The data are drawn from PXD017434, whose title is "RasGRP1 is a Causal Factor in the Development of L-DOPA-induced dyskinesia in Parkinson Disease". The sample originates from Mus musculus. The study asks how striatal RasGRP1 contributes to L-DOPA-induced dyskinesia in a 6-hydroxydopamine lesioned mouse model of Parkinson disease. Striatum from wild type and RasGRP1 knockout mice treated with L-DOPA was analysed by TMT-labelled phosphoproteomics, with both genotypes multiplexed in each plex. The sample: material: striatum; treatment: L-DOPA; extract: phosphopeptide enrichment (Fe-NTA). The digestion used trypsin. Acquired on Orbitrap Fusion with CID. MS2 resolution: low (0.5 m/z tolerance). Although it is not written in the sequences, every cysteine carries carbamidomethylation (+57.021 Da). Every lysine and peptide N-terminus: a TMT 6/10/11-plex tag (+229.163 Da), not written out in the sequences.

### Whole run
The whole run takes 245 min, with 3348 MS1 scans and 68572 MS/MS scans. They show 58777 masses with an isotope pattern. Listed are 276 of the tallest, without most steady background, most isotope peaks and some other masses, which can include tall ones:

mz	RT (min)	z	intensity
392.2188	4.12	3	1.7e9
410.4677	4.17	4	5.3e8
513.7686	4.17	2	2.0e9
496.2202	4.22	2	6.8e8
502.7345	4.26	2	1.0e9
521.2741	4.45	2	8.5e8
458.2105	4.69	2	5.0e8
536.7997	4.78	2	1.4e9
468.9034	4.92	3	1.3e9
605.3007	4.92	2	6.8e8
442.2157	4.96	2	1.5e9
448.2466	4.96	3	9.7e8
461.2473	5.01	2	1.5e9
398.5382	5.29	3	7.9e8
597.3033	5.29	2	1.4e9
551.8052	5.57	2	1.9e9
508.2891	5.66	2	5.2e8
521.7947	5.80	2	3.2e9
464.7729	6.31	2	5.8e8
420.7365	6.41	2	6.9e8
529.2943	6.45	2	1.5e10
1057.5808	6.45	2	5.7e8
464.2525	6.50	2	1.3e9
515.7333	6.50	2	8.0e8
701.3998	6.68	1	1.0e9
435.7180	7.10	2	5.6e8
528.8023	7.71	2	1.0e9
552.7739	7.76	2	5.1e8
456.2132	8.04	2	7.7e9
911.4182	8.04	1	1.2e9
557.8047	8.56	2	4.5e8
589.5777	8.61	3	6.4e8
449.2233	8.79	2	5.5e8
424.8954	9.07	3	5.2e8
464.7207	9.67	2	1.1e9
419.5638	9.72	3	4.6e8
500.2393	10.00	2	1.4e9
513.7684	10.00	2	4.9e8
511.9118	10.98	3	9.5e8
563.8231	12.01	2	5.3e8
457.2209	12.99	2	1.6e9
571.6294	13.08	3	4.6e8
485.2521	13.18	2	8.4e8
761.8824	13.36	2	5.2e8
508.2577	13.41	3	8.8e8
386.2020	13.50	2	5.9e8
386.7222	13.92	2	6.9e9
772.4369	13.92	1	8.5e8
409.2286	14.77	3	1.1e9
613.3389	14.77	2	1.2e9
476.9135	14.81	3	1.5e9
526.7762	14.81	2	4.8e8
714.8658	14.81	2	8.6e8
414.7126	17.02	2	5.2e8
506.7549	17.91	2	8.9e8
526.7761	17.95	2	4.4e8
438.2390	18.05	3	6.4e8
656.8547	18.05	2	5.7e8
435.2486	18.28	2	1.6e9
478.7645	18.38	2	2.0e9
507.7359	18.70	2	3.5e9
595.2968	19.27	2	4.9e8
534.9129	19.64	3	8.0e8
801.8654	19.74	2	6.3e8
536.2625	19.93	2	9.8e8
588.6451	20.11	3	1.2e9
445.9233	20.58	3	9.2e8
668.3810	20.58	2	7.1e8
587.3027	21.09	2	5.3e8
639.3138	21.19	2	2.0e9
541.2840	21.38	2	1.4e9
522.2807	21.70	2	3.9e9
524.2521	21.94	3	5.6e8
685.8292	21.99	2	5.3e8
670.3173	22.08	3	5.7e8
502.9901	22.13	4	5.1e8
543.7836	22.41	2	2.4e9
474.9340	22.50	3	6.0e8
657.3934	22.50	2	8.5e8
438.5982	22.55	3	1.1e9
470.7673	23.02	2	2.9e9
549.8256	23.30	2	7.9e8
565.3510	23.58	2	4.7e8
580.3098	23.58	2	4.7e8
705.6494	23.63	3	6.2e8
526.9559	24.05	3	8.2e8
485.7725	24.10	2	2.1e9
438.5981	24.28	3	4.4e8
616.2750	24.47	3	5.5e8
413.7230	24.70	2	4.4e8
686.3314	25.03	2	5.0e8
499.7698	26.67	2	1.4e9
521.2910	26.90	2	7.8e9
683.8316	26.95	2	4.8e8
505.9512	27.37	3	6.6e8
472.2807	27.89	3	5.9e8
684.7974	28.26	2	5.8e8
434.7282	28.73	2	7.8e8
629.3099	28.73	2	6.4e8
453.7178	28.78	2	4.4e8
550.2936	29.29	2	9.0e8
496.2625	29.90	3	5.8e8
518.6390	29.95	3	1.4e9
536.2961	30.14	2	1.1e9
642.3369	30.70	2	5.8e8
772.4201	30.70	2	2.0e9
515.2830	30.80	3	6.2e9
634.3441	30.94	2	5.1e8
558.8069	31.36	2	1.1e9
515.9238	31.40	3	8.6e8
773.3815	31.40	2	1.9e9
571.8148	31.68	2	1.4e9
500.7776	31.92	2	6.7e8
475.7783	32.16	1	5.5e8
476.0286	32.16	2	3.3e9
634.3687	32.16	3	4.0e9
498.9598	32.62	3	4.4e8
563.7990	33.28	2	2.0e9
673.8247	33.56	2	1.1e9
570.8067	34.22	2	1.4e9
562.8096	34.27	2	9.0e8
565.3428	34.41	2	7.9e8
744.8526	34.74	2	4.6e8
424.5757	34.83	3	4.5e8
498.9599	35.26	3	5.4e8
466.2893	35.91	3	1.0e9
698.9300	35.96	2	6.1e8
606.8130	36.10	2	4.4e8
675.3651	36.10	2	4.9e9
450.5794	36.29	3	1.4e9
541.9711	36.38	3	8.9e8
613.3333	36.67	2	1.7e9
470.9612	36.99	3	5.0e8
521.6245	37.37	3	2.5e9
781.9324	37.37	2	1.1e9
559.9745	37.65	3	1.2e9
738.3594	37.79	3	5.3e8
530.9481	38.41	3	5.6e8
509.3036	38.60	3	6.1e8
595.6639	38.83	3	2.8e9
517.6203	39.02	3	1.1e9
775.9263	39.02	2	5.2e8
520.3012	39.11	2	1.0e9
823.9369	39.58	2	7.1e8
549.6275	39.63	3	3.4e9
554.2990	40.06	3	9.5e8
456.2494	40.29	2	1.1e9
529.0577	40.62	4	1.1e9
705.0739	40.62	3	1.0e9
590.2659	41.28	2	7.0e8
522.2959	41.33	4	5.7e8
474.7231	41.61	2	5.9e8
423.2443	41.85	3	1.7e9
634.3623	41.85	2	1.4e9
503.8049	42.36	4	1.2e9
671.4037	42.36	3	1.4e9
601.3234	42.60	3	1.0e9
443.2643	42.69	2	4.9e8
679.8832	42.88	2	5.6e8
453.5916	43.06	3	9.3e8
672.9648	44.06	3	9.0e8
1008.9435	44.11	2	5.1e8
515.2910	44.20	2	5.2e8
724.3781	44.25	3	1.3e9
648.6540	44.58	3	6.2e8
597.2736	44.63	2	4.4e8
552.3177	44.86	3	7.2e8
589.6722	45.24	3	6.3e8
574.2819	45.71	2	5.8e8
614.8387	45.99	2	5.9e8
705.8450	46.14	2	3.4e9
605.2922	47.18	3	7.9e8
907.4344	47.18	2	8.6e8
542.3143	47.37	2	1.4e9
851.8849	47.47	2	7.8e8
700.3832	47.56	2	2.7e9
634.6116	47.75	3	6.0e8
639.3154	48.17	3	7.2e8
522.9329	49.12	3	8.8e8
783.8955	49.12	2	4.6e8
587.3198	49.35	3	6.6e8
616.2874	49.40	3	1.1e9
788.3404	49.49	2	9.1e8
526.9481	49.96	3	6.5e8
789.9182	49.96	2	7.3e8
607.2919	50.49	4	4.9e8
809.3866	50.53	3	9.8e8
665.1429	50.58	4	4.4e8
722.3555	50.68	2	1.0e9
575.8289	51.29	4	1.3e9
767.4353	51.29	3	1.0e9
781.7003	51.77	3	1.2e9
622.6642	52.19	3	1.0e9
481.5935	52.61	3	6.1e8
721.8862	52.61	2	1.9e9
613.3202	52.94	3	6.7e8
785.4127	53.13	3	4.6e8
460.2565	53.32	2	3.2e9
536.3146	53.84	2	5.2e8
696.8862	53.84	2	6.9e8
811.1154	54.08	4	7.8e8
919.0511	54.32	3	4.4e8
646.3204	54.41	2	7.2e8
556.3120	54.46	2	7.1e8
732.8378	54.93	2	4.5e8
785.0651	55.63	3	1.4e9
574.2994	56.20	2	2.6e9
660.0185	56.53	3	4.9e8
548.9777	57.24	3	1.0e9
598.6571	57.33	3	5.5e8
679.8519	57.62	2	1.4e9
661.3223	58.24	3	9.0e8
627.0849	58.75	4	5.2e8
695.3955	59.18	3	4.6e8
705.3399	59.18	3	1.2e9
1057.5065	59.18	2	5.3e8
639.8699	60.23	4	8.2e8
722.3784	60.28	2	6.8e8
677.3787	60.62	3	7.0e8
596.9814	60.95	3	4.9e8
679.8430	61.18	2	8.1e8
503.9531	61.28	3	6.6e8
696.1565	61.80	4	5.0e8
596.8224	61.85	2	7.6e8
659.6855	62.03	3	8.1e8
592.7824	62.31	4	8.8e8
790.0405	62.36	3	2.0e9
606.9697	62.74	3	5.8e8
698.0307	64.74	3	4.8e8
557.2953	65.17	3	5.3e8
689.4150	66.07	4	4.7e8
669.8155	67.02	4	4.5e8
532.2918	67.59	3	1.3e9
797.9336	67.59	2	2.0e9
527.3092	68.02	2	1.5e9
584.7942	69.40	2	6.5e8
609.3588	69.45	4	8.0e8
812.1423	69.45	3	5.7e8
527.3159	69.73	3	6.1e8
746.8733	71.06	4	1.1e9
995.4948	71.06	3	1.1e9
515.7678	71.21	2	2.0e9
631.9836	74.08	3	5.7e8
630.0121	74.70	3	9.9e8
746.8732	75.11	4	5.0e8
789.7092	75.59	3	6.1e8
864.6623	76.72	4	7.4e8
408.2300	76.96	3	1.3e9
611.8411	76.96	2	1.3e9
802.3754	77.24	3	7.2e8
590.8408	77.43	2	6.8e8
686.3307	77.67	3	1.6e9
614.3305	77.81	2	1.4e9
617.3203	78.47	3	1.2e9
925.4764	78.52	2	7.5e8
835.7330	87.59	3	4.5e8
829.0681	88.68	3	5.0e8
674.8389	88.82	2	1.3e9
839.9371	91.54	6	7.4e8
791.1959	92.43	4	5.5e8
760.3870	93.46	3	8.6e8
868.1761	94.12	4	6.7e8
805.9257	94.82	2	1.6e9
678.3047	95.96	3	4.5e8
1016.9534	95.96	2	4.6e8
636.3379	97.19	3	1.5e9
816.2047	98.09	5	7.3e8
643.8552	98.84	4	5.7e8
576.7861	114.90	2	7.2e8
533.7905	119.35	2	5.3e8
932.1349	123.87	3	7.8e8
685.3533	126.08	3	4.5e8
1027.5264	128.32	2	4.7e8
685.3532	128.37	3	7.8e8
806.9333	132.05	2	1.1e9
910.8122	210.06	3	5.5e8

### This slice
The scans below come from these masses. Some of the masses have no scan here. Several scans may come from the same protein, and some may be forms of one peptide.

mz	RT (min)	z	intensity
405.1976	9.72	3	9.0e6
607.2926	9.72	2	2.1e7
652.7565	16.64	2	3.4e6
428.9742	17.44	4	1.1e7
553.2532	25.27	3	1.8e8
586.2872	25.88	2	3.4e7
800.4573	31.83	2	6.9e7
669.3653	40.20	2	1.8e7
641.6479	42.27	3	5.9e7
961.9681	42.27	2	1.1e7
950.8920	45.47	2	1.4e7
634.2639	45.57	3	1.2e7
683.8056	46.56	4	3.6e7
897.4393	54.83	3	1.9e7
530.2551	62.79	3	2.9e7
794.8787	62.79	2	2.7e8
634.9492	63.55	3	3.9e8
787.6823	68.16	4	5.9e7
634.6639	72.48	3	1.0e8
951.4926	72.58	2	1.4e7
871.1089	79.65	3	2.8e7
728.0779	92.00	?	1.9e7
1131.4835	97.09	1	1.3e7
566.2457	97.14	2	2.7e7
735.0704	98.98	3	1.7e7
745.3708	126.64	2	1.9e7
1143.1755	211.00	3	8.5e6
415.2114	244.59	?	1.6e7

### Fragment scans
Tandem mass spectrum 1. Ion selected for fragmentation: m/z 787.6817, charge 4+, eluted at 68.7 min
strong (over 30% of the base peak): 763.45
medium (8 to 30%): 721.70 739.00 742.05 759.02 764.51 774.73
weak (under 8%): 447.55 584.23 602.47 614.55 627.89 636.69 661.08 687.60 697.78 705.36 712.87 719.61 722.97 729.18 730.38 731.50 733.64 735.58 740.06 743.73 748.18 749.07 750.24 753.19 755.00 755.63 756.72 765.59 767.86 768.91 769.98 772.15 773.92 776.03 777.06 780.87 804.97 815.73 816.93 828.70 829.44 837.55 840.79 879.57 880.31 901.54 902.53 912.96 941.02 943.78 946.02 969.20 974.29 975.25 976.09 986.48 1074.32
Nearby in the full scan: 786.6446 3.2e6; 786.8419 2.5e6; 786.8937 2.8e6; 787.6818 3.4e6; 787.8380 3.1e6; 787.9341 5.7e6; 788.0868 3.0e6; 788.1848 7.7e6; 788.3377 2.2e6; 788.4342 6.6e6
Fragment ions: -
Match: not identified

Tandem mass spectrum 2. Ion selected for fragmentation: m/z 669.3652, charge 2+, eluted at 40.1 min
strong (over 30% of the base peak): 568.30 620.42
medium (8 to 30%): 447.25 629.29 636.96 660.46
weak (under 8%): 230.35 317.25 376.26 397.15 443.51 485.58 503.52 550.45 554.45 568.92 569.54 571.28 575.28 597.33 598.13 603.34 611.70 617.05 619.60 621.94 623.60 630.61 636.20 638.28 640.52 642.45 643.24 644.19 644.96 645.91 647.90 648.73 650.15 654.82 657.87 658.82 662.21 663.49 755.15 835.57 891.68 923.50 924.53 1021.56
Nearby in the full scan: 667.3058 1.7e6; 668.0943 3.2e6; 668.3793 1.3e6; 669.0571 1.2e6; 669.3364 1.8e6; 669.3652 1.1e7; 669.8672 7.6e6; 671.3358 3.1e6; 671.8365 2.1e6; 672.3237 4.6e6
Fragment ions:
y1 +K 376.26
y2 +A 447.25
y7 1021.56
b1 +S 317.25
y5-H2O 835.57
y7-H3PO4 923.50
b4-H3PO4 568.30
precursor-H3PO4^2 620.42
precursor-H2O^2 660.46
Match: SPAT(ph)PQAK - 0.90

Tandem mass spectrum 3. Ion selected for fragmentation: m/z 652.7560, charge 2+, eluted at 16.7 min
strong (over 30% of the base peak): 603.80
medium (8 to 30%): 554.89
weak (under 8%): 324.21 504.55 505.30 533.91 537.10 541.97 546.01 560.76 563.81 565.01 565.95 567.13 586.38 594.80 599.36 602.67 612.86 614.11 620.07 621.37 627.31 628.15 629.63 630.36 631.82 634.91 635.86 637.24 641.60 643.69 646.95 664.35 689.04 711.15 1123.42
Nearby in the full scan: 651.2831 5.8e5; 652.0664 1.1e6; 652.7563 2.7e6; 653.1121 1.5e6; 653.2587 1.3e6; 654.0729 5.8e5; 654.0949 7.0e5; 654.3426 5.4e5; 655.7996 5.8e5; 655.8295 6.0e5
Fragment ions:
b7^2 565.95
precursor-H3PO4^2 603.80
precursor-H2O^2 643.69
Match: S(ph)HS(ph)PMSNR - 0.25; alternatively S(ph)HSPMS(ph)NR - 0.25; alternatively SHS(ph)PMS(ph)NR - 0.25
Positional isomers that this scan does not fully resolve.
Protein: Transformer-2 protein homolog alpha (Tra2a, Q6PFR5), if the peptide is right

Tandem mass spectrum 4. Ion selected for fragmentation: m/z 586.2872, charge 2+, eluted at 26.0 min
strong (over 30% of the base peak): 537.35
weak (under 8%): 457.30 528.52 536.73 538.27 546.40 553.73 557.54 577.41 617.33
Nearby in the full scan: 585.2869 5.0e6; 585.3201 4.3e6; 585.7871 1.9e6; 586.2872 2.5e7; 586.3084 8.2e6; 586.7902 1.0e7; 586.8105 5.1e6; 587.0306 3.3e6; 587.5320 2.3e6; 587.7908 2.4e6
Fragment ions:
precursor-H3PO4^2 537.35
precursor-H2O^2 577.41
Match: NTAS(ph)LNSR - 0.10; alternatively NTASLNS(ph)R - 0.10; alternatively NT(ph)ASLNSR - 0.10
Positional isomers that this scan does not fully resolve.
Protein: Krev interaction trapped protein 1 (Krit1, Q6S5J6), if the peptide is right

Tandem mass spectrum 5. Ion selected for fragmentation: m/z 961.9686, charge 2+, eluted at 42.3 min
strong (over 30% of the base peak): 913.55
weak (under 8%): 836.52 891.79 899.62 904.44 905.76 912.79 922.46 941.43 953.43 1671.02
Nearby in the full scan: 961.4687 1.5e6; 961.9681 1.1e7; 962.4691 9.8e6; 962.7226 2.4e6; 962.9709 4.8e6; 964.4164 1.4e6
Fragment ions:
y6-H2O 899.62
Match: SRSESETS(ph)TMAAK - 0.25; alternatively SRSESETST(ph)MAAK - 0.15; alternatively SRSESET(ph)STMAAK - 0.10; alternatively SRSES(ph)ETSTMAAK - 0.05
Positional isomers that this scan does not fully resolve.
Protein: Protein ARK2N (Ark2n, Q8BH50), if the peptide is right

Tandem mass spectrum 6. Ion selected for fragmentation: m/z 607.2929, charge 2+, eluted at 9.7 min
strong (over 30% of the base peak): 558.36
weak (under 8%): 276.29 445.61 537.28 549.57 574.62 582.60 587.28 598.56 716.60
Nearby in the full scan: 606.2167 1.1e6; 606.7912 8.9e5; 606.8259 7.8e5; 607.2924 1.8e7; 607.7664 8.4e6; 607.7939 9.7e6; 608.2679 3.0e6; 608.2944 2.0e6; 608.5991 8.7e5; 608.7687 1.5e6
Fragment ions:
b3 +EVE 587.28
precursor-H3PO4^2 558.36
precursor-H2O^2 598.56
Match: EVEERS(ph)R - 0.90
Protein: Traf2 and NCK-interacting protein kinase (Tnik, P83510) (or a close relative)

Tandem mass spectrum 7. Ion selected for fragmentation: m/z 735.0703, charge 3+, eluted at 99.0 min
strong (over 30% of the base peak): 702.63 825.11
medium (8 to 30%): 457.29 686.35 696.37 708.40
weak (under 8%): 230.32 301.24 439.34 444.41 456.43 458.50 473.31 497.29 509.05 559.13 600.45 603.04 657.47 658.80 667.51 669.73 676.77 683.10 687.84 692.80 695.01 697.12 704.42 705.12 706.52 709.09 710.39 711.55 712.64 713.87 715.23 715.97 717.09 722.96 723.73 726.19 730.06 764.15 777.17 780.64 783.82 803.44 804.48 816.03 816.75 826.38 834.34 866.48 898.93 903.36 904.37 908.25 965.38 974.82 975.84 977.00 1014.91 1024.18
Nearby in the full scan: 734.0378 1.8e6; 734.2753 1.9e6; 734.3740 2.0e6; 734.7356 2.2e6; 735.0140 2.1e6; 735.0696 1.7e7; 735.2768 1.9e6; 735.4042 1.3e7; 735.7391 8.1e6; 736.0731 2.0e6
Fragment ions:
y2 +PK 473.31
y4^2 +GK 444.41
y11^2 825.11
b10^2 658.80
b3-H3PO4 457.29
precursor-H3PO4^3 702.63
Match: ASS(ph)PSLFSTEGKPK - 0.80; alternatively AS(ph)SPSLFSTEGKPK - 0.05; alternatively ASSPSLFS(ph)TEGKPK - 0.05
Positional isomers that this scan does not fully resolve.
Protein: SH3 domain-containing kinase-binding protein 1 (Sh3kbp1, Q8R550)

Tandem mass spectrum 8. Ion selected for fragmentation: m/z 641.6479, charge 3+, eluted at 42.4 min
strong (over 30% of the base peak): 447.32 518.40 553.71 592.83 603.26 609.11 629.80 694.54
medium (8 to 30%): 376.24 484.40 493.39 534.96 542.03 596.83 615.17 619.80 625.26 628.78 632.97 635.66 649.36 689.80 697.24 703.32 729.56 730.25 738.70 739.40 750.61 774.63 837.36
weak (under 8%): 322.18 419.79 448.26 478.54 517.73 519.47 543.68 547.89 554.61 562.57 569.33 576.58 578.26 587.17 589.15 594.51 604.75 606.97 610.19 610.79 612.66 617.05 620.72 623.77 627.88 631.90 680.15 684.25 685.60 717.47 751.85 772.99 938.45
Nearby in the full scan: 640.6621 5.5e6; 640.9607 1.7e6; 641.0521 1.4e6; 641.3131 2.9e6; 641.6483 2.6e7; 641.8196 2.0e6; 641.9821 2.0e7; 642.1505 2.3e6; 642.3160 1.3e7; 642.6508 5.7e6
Fragment ions:
y1 +K 376.24
y2 +A 447.32
y3 +A 518.40
y4 +M 649.36
y5 +T 750.61
y6 +S 837.36
y7 +T 938.45
b6^2 493.39
b7^2 +T 543.68
b10^2 +STM 703.32
b11^2 +A 738.70
b12^2 +A 774.63
b6-H2O^2 484.40
b9-H2O^2 628.78
b10-H2O^2 694.54
b11-H3PO4^2 689.80
precursor-H3PO4^3 609.11
precursor-H2O^3 635.66
y2+i 448.26
y3+i 519.47
Match: SRS(ph)ESETSTMAAK - 0.55; alternatively SRSES(ph)ETSTMAAK - 0.20; alternatively S(ph)RSESETSTMAAK - 0.20
Positional isomers that this scan does not fully resolve.
Protein: Protein ARK2N (Ark2n, Q8BH50)

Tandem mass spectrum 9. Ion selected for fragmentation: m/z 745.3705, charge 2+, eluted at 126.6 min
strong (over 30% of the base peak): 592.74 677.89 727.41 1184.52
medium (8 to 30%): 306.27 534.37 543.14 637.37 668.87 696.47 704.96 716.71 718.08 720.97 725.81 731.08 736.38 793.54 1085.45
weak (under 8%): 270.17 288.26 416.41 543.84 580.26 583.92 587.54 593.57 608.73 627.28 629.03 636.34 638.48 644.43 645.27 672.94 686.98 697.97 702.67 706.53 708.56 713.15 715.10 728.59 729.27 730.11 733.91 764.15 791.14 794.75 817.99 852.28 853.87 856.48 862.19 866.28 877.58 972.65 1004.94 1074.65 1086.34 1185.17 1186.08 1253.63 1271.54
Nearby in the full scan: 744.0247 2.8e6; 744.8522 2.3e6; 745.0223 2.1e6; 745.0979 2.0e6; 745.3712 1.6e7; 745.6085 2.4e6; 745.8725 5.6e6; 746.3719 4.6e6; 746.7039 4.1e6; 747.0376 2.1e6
Fragment ions:
y3 +STV 306.27
y11 1074.65
b2 +SV 416.41
b5 +SS(ph)G 727.41
b8 +SGT 972.65
b9 +L 1085.45
b10 +V 1184.52
b11 +S 1271.54
y3-H2O 288.26
b11-H2O 1253.63
precursor-H3PO4^2 696.47
precursor-H2O^2 736.38
b5+i 728.59
b9+i 1086.34
Match: SVSS(ph)GSGTLVSTV - 0.30; alternatively SVSSGSGT(ph)LVSTV - 0.30; alternatively SVS(ph)SGSGTLVSTV - 0.25; alternatively SVSSGS(ph)GTLVSTV - 0.10
Positional isomers that this scan does not fully resolve.
Protein: Isoform 2 of BAR/IMD domain-containing adapter protein 2 (Baiap2, Q8BKX1-2) (or a close relative)

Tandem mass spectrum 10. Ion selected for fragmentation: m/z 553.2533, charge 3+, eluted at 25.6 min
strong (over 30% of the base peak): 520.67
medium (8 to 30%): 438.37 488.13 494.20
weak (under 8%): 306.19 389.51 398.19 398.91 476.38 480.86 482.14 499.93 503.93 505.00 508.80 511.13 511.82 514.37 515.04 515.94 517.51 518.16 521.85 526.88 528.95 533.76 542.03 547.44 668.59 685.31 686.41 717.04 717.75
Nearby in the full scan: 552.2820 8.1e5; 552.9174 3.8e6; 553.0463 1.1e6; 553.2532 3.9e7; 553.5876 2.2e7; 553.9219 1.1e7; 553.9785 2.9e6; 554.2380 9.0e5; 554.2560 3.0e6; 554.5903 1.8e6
Fragment ions:
y5 685.31
b3-H3PO4^2 306.19
b5-H3PO4^2 438.37
precursor-H3PO4^3 520.67
precursor-H2O^3 547.44
y5+i 686.41
Match: RRS(ph)PS(ph)PYYSR - 0.80
Protein: Transformer-2 protein homolog alpha (Tra2a, Q6PFR5) (or a close relative), if the peptide is right

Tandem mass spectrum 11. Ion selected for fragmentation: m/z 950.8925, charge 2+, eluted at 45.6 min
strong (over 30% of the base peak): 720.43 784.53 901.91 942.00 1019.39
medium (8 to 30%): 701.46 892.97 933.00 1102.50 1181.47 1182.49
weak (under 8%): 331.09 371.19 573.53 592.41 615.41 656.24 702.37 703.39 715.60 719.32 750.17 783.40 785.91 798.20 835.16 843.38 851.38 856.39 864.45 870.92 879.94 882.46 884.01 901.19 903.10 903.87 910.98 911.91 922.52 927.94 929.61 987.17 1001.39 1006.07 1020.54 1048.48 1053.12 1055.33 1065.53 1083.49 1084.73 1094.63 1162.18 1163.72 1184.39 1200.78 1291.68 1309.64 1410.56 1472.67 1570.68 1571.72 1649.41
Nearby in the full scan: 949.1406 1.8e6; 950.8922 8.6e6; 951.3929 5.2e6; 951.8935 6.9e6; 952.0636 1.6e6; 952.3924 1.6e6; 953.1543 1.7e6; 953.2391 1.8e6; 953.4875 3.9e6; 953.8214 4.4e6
Fragment ions:
y4 592.41
y5 +Q 720.43
y7 +SD 922.52
y8 +P 1019.39
y13 1570.68
y13^2 785.91
b5 701.46
b6 +T(ph) 882.46
b9 +PSD 1181.47
b10 +Q 1309.64
y9-H3PO4 1102.50
y13-H3PO4 1472.67
b6-H3PO4 784.53
b6-H2O 864.45
b8-H2O 1048.48
b9-H3PO4 1083.49
b9-H2O 1163.72
b10-H2O 1291.68
precursor-H3PO4^2 901.91
precursor-H2O^2 942.00
y8+i 1020.54
b9+i 1182.49
y13+i 1571.72
Match: TPGTDT(ph)PSDQPCCR - 0.98
Protein: SH3-domain GRB2-like 3 (Sh3gl3, A0A0R4J0B8)

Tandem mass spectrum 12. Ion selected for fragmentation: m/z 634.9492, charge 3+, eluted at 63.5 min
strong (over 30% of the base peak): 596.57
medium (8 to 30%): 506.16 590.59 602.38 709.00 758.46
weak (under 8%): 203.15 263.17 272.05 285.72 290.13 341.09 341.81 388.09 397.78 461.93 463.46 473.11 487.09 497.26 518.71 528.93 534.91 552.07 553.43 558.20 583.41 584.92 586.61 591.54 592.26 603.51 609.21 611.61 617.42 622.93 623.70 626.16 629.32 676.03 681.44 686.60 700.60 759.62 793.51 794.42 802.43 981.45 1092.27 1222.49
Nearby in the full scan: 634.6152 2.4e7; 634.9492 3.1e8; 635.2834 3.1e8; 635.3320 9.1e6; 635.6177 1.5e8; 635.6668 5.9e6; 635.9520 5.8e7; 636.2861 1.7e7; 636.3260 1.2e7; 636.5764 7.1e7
Fragment ions:
y3 +SS(ph)D 388.09
b2 +WH 553.43
b3^2 +Q 341.09
b4^2 +L 397.78
b5^2 +Q 461.93
b6^2 +N 518.71
b7^2 +E 583.41
b9^2 +NH 709.00
b9^3 473.11
b10^2 +V 758.46
b12^3 +SS(ph) 590.59
y3-H3PO4 290.13
b12-H3PO4^3 558.20
b10^3 or y9-H3PO4^2 506.16
precursor-H3PO4^3 602.38
Match: WHQLQNENHVSS(ph)D - 0.75; alternatively WHQLQNENHVS(ph)SD - 0.25
Positional isomers that this scan does not fully resolve.
Protein: Rabphilin-3A (Rph3a, P47708)

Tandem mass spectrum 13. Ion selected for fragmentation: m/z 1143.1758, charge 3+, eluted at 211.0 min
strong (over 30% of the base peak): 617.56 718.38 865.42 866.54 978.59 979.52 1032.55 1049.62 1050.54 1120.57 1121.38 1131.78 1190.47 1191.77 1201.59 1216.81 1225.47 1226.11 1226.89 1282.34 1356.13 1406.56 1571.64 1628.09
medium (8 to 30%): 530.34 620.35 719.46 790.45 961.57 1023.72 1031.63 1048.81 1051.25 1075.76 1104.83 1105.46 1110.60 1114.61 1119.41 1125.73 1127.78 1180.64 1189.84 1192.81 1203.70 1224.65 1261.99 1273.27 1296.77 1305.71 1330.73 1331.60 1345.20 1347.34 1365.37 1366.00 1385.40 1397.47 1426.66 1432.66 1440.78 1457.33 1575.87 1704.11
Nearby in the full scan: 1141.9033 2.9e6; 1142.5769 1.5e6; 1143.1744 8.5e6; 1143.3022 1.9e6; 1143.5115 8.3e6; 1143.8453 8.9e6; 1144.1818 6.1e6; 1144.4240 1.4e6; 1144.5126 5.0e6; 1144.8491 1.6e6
Fragment ions:
y4 530.34
y5 +S 617.56
y6 +T 718.38
y7 +F 865.42
y8 +L 978.59
y9 +A 1049.62
y10 +A 1120.57
y11 +A 1191.77
y13 +SS 1366.00
b3 +VYQ 620.35
b8 1201.59
b9 +E 1330.73
b16^2 1075.76
b17^2 +S 1119.41
b19^2 +AA 1189.84
b20^2 +A 1225.47
b21^2 +L 1282.34
b23^2 +FT 1406.56
y8-NH3 961.57
y24-H2O^2 1345.20
b5-H3PO4 790.45
b20-H2O^2 1216.81
b21-H2O^2 1273.27
b24-H2O^2 1440.78
y6+i 719.46
y7+i 866.54
y8+i 979.52
y9+i 1050.54
y11+i 1192.81
b9+i 1331.60
Match: VYQTS(ph)PTDEDEEDDESSAAALFTSELLR - 0.70; alternatively VYQT(ph)SPTDEDEEDDESSAAALFTSELLR - 0.15; alternatively VYQTSPTDEDEEDDES(ph)SAAALFTSELLR - 0.05
Positional isomers that this scan does not fully resolve.
Protein: Traf2 and NCK-interacting protein kinase (Tnik, P83510)

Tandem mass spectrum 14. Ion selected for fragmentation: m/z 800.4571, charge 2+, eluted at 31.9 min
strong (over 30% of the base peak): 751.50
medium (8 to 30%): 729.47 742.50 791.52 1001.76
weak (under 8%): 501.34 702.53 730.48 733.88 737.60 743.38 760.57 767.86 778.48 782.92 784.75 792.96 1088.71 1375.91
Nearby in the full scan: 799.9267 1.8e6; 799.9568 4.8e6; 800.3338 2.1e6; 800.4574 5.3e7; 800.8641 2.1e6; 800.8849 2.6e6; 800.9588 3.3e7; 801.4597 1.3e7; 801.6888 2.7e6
Fragment ions:
y5 1001.76
b3-H3PO4 501.34
precursor-H3PO4^2 751.50
precursor-H2O^2 791.52
Match: T(ph)TSPNKGK - 0.40; alternatively TTS(ph)PNKGK - 0.25; alternatively TT(ph)SPNKGK - 0.25
Positional isomers that this scan does not fully resolve.
Protein: Cold shock domain-containing protein E1 (Csde1, Q91W50)

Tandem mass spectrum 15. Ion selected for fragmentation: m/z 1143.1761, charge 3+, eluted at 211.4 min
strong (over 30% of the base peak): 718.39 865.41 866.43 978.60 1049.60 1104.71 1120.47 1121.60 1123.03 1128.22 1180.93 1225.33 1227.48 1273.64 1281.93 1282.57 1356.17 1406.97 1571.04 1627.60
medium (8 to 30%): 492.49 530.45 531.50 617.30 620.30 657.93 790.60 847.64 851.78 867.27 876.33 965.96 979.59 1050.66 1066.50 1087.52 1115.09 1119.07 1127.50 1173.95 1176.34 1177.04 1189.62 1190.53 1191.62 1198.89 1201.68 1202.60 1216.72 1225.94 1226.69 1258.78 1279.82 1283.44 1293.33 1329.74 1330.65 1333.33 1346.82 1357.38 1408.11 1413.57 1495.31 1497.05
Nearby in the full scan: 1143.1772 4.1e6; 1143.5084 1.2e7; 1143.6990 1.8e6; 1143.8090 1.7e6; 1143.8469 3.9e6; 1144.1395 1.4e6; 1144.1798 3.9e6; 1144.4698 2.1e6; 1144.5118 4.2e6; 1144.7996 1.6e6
Fragment ions:
y4 530.45
y5 +S 617.30
y6 +T 718.39
y7 +F 865.41
y8 +L 978.60
y9 +A 1049.60
y10 +A 1120.47
b3 +VYQ 620.30
b8 1201.68
b17^2 1119.07
b20^2 +AAA 1225.33
b21^2 +L 1281.93
b26^2 1571.04
b27^2 +L 1627.60
b16-H2O^2 1066.50
b19-H2O^2 1180.93
b20-H3PO4^2 1176.34
b20-H2O^2 1216.72
b22-H2O^2 1346.82
y7+i 866.43
y8+i 979.59
y9+i 1050.66
y10+i 1121.60
Match: VYQTS(ph)PTDEDEEDDESSAAALFTSELLR - 0.60; alternatively VYQT(ph)SPTDEDEEDDESSAAALFTSELLR - 0.10; alternatively VYQTSPTDEDEEDDES(ph)SAAALFTSELLR - 0.10; alternatively VYQTSPTDEDEEDDESS(ph)AAALFTSELLR - 0.05
Positional isomers that this scan does not fully resolve.
Protein: Traf2 and NCK-interacting protein kinase (Tnik, P83510)

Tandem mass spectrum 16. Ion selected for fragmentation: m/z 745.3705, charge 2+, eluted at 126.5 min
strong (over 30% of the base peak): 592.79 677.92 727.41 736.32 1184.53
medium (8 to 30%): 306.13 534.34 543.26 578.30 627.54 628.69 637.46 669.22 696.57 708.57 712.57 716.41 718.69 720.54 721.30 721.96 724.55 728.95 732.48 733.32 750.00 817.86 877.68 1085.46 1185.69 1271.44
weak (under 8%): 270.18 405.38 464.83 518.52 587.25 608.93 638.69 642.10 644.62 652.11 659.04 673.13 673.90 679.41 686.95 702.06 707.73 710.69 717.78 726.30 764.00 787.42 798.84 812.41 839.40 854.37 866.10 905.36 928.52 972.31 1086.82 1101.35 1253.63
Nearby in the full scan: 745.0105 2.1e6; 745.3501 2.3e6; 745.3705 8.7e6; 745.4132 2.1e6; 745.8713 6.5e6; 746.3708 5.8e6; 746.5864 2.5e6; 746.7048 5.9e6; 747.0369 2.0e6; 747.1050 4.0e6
Fragment ions:
y3 +STV 306.13
b5 727.41
b8 +SGT 972.31
b9 +L 1085.46
b10 +V 1184.53
b11 +S 1271.44
b4-H2O 652.11
b6-H3PO4 716.41
b11-H2O 1253.63
precursor-H3PO4^2 696.57
precursor-H2O^2 736.32
b10+i 1185.69
Match: S(ph)VSSGSGTLVSTV - 0.40; alternatively SVSS(ph)GSGTLVSTV - 0.30; alternatively SVS(ph)SGSGTLVSTV - 0.25
Positional isomers that this scan does not fully resolve.
Protein: Isoform 2 of BAR/IMD domain-containing adapter protein 2 (Baiap2, Q8BKX1-2) (or a close relative)

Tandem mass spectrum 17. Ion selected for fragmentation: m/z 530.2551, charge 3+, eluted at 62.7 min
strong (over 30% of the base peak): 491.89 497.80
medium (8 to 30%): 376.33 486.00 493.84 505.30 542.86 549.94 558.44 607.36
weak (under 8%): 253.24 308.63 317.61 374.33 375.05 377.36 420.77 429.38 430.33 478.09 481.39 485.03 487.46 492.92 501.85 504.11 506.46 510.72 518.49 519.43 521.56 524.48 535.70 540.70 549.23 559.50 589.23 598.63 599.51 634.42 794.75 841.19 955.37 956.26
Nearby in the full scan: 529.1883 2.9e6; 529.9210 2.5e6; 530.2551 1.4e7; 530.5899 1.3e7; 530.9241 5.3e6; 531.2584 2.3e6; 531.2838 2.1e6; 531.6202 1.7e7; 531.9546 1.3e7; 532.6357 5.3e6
Fragment ions:
y1 +K 376.33
y2 +E 505.30
y3 +E 634.42
y4^2 +N 375.05
b6 955.37
b7^2 +E 542.86
b8^2 +E 607.36
y2-H2O 487.46
b6-H3PO4^2 429.38
b7-H3PO4^2 493.84
b8-H3PO4^2 558.44
precursor-H3PO4^3 497.80
precursor-H2O^3 524.48
y1+i 377.36
y2+i 506.46
b6+i 956.26
Match: SLES(ph)DNEEK - 0.95
Protein: Neural cell adhesion molecule L1 (L1cam, P11627)

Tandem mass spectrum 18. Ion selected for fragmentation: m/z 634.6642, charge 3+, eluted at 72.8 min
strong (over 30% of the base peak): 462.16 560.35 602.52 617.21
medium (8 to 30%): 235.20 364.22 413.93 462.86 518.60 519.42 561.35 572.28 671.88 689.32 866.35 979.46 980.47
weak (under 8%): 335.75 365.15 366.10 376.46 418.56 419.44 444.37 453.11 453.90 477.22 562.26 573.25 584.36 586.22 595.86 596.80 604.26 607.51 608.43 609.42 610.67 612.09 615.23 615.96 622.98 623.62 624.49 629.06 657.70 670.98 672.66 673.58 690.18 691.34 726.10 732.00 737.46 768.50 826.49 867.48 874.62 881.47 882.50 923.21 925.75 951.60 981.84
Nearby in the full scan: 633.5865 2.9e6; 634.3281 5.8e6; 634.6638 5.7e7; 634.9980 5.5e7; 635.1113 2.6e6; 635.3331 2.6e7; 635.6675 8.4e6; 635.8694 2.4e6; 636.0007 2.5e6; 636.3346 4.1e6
Fragment ions:
y3 +PSK 560.35
y4 +E 689.32
y5^2 +H 413.93
y6^2 +P 462.16
y7^2 +L 518.60
y9^2 +PV 617.21
b6 866.35
b7 +L 979.46
b9^2 +PH 607.51
b10^2 +E 671.88
b4-H3PO4 572.28
b7-H3PO4 881.47
b10-H3PO4^2 622.98
y3+i 561.35
b4-H3PO4+i 573.25
y4+i 690.18
b6+i 867.48
b7-H3PO4+i 882.50
b7+i 980.47
Match: SEGS(ph)PVLPHEPSK - 0.90; alternatively S(ph)EGSPVLPHEPSK - 0.10
Positional isomers that this scan does not fully resolve.
Protein: Traf2 and NCK-interacting protein kinase (Tnik, P83510)

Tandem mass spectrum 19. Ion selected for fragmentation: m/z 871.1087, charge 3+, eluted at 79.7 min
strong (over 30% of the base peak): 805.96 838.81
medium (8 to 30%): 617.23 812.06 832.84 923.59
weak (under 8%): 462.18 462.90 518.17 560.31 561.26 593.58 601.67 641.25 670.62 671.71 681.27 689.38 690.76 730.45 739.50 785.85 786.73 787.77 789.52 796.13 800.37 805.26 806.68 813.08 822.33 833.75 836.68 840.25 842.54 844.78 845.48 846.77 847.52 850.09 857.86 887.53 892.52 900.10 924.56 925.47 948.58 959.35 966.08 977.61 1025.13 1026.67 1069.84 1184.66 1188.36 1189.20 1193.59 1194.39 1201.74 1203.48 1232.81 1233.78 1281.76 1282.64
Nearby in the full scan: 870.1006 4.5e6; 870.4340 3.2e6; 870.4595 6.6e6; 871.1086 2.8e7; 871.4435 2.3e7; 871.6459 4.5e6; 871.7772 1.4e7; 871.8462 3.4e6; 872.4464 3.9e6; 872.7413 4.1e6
Against scan 18, this peptide measures about 709.33 Da heavier. Recurring here: that scan's y3, y4 and y9^2.
Fragment ions:
y3 +PSK 560.31
y4 +E 689.38
y6 +PH 923.59
y9 +PVL 1232.81
y9^2 617.23
b10-H3PO4^2 739.50
b11-H3PO4^2 796.13
b14-H3PO4^2 977.61
precursor-H3PO4^3 838.81
y6+i 924.56
y9+i 1233.78
Match: ANS(ph)KSEGS(ph)PVLPHEPSK - 0.50; alternatively ANS(ph)KS(ph)EGSPVLPHEPSK - 0.30; alternatively ANSKS(ph)EGS(ph)PVLPHEPSK - 0.20
Positional isomers that this scan does not fully resolve.
Protein: Traf2 and NCK-interacting protein kinase (Tnik, P83510)

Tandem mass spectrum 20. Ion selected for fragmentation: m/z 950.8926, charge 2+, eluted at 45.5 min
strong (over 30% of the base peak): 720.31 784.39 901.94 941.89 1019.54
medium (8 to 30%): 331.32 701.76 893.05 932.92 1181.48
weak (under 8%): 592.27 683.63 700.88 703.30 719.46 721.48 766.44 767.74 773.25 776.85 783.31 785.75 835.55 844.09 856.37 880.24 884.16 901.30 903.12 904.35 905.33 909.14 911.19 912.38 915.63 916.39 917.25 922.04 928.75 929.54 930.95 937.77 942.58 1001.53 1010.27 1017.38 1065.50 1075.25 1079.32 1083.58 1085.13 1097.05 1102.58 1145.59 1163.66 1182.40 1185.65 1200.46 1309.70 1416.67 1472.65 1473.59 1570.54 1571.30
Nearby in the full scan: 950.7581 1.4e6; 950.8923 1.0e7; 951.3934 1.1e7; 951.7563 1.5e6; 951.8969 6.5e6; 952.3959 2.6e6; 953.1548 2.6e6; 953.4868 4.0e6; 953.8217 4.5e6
The same precursor as scan 11 and at about the same time. Recurring here: that scan's b5, b9, b10, y4, y5, y8 and y13.
Fragment ions:
y4 592.27
y5 +Q 720.31
y6 +D 835.55
y8 +PS 1019.54
y9 +T(ph) 1200.46
y11 +TD 1416.67
y12 +G 1473.59
y13 +P 1570.54
b1 +T 331.32
b5 701.76
b9 1181.48
b10 +Q 1309.70
y5-NH3 703.30
y7-NH3 905.33
y8-H2O 1001.53
y9-H3PO4 1102.58
y13-H3PO4 1472.65
b5-H2O 683.63
b6-H3PO4 784.39
b9-H3PO4 1083.58
b9-H2O 1163.66
precursor-H3PO4^2 901.94
precursor-H2O^2 941.89
y5+i 721.48
Match: TPGTDT(ph)PSDQPCCR - 0.98
Protein: SH3-domain GRB2-like 3 (Sh3gl3, A0A0R4J0B8)

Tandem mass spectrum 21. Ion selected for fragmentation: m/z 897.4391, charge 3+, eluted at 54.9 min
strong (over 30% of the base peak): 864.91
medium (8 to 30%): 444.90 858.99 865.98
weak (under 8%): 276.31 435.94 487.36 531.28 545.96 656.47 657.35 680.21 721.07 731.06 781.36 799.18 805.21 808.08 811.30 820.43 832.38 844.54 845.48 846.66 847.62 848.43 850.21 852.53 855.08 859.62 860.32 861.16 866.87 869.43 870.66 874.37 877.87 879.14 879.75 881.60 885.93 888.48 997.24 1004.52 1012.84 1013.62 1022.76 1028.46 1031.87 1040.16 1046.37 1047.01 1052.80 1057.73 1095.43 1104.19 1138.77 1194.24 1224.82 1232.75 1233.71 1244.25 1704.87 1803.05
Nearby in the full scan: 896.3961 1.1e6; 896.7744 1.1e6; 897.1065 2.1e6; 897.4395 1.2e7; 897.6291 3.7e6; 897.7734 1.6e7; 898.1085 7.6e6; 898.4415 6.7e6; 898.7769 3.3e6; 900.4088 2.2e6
Fragment ions:
y6 888.48
y6^2 444.90
y18^2 1095.43
b13^2 844.54
y6-H2O 870.66
y18-H3PO4^2 1046.37
b6-NH3 874.37
b14-H3PO4 1704.87
precursor-H3PO4^3 864.91
Match: RDSSESQLAS(ph)TESDKPTTGR - 0.30; alternatively RDSSESQLASTES(ph)DKPTTGR - 0.20; alternatively RDSSESQLAST(ph)ESDKPTTGR - 0.20; alternatively RDSSES(ph)QLASTESDKPTTGR - 0.05
Positional isomers that this scan does not fully resolve.
Protein: Protein ARK2N (Ark2n, Q8BH50), if the peptide is right

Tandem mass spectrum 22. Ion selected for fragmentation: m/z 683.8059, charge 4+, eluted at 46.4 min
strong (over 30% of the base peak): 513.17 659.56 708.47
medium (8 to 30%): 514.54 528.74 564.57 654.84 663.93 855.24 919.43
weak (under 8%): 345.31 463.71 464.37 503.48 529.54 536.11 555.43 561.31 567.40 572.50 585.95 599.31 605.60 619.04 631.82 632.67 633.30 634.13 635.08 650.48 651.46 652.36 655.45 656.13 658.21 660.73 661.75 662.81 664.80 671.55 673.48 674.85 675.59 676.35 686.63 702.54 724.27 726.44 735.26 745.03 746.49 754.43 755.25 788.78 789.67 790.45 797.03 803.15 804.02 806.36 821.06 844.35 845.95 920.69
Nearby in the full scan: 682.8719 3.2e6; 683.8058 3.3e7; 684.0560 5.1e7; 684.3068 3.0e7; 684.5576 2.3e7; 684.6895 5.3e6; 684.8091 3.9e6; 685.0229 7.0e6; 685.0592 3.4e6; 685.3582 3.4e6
Fragment ions:
y5 513.17
b3 +DSE 561.31
b6 +GWD 919.43
b7^2 +H 528.74
b15^2 855.24
y16-H3PO4^2 754.43
b8^2 or b15-H2O^3 564.57
precursor-H3PO4^4 659.56
Match: DSEGWDHAHGGGTGDTSRS(ph)PAGLR - 0.80; alternatively DSEGWDHAHGGGTGDTS(ph)RSPAGLR - 0.05
Positional isomers that this scan does not fully resolve.
Protein: Rabphilin-3A (Rph3a, P47708)

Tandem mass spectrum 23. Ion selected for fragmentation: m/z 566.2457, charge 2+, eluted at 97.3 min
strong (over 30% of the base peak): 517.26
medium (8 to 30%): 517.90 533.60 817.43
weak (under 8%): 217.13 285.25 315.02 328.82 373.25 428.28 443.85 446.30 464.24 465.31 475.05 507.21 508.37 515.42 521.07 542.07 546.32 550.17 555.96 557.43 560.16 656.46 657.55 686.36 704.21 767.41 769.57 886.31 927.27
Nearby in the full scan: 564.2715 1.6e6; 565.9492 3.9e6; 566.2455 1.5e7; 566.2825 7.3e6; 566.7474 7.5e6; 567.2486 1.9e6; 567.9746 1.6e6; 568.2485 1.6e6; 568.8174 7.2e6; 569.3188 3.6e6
Fragment ions:
y2 +S(ph)E 315.02
y5 +EEM 704.21
b2 +VV 428.28
b3 +E 557.43
b4 +E 686.36
b5 +M 817.43
y2-H3PO4 217.13
precursor-H3PO4^2 517.26
Match: VVEEMS(ph)E - 0.99
Protein: H/ACA ribonucleoprotein complex subunit DKC1 (Dkc1, Q9ESX5)

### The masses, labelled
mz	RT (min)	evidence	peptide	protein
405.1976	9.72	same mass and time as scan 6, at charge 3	EVEERS(ph)R	Tnik (or a close relative)
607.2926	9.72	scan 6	EVEERS(ph)R	Tnik (or a close relative)
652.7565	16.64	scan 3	S(ph)HS(ph)PMSNR (only a guess)	Tra2a, if the peptide is right
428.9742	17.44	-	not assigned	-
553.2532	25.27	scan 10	RRS(ph)PS(ph)PYYSR (uncertain)	Tra2a (or a close relative), if the peptide is right
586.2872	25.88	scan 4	NTAS(ph)LNSR (only a guess)	Krit1, if the peptide is right
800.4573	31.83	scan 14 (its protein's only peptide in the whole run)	T(ph)TSPNKGK (site uncertain)	Csde1 (rests on one peptide)
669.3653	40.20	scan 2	SPAT(ph)PQAK	-
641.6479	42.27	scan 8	SRS(ph)ESETSTMAAK (site uncertain)	Ark2n
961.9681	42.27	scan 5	SRSESETS(ph)TMAAK (only a guess)	Ark2n, if the peptide is right
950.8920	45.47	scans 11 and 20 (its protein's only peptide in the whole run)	TPGTDT(ph)PSDQPCCR	Sh3gl3 (rests on one peptide)
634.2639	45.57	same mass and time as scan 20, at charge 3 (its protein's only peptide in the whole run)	TPGTDT(ph)PSDQPCCR	Sh3gl3 (rests on one peptide)
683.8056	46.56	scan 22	DSEGWDHAHGGGTGDTSRS(ph)PAGLR (site uncertain)	Rph3a
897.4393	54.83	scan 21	RDSSESQLAS(ph)TESDKPTTGR (only a guess)	Ark2n, if the peptide is right
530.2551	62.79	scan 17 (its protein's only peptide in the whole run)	SLES(ph)DNEEK	L1cam (rests on one peptide)
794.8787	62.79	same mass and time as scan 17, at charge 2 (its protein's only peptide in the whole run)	SLES(ph)DNEEK	L1cam (rests on one peptide)
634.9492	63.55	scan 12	WHQLQNENHVSS(ph)D (site uncertain)	Rph3a
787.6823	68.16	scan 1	not assigned	-
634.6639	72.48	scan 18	SEGS(ph)PVLPHEPSK (site uncertain)	Tnik
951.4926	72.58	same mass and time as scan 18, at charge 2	SEGS(ph)PVLPHEPSK (site uncertain)	Tnik
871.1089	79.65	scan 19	ANS(ph)KSEGS(ph)PVLPHEPSK (site uncertain)	Tnik
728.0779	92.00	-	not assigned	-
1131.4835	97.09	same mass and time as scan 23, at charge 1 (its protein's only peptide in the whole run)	VVEEMS(ph)E	Dkc1 (rests on one peptide)
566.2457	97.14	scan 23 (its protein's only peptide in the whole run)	VVEEMS(ph)E	Dkc1 (rests on one peptide)
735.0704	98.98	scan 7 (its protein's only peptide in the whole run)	ASS(ph)PSLFSTEGKPK (site uncertain)	Sh3kbp1 (rests on one peptide)
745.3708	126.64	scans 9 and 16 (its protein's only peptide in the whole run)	S(ph)VSSGSGTLVSTV (site uncertain)	Baiap2 (or a close relative) (rests on one peptide)
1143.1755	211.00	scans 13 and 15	VYQTS(ph)PTDEDEEDDESSAAALFTSELLR (site uncertain)	Tnik
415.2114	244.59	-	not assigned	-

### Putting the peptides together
- Scans 6, 13, 15, 18 and 19: 4 peptides of Traf2 and NCK-interacting protein kinase (Tnik, P83510). These scans cover residues 507-513, 733-749 and 944-971 of its 1323 residues. 1 of the peptides could also come from a close relative.
- Scans 12 and 22: 2 peptides of Rabphilin-3A (Rph3a, P47708). These scans cover residues 244-267 and 669-681 of its 681 residues.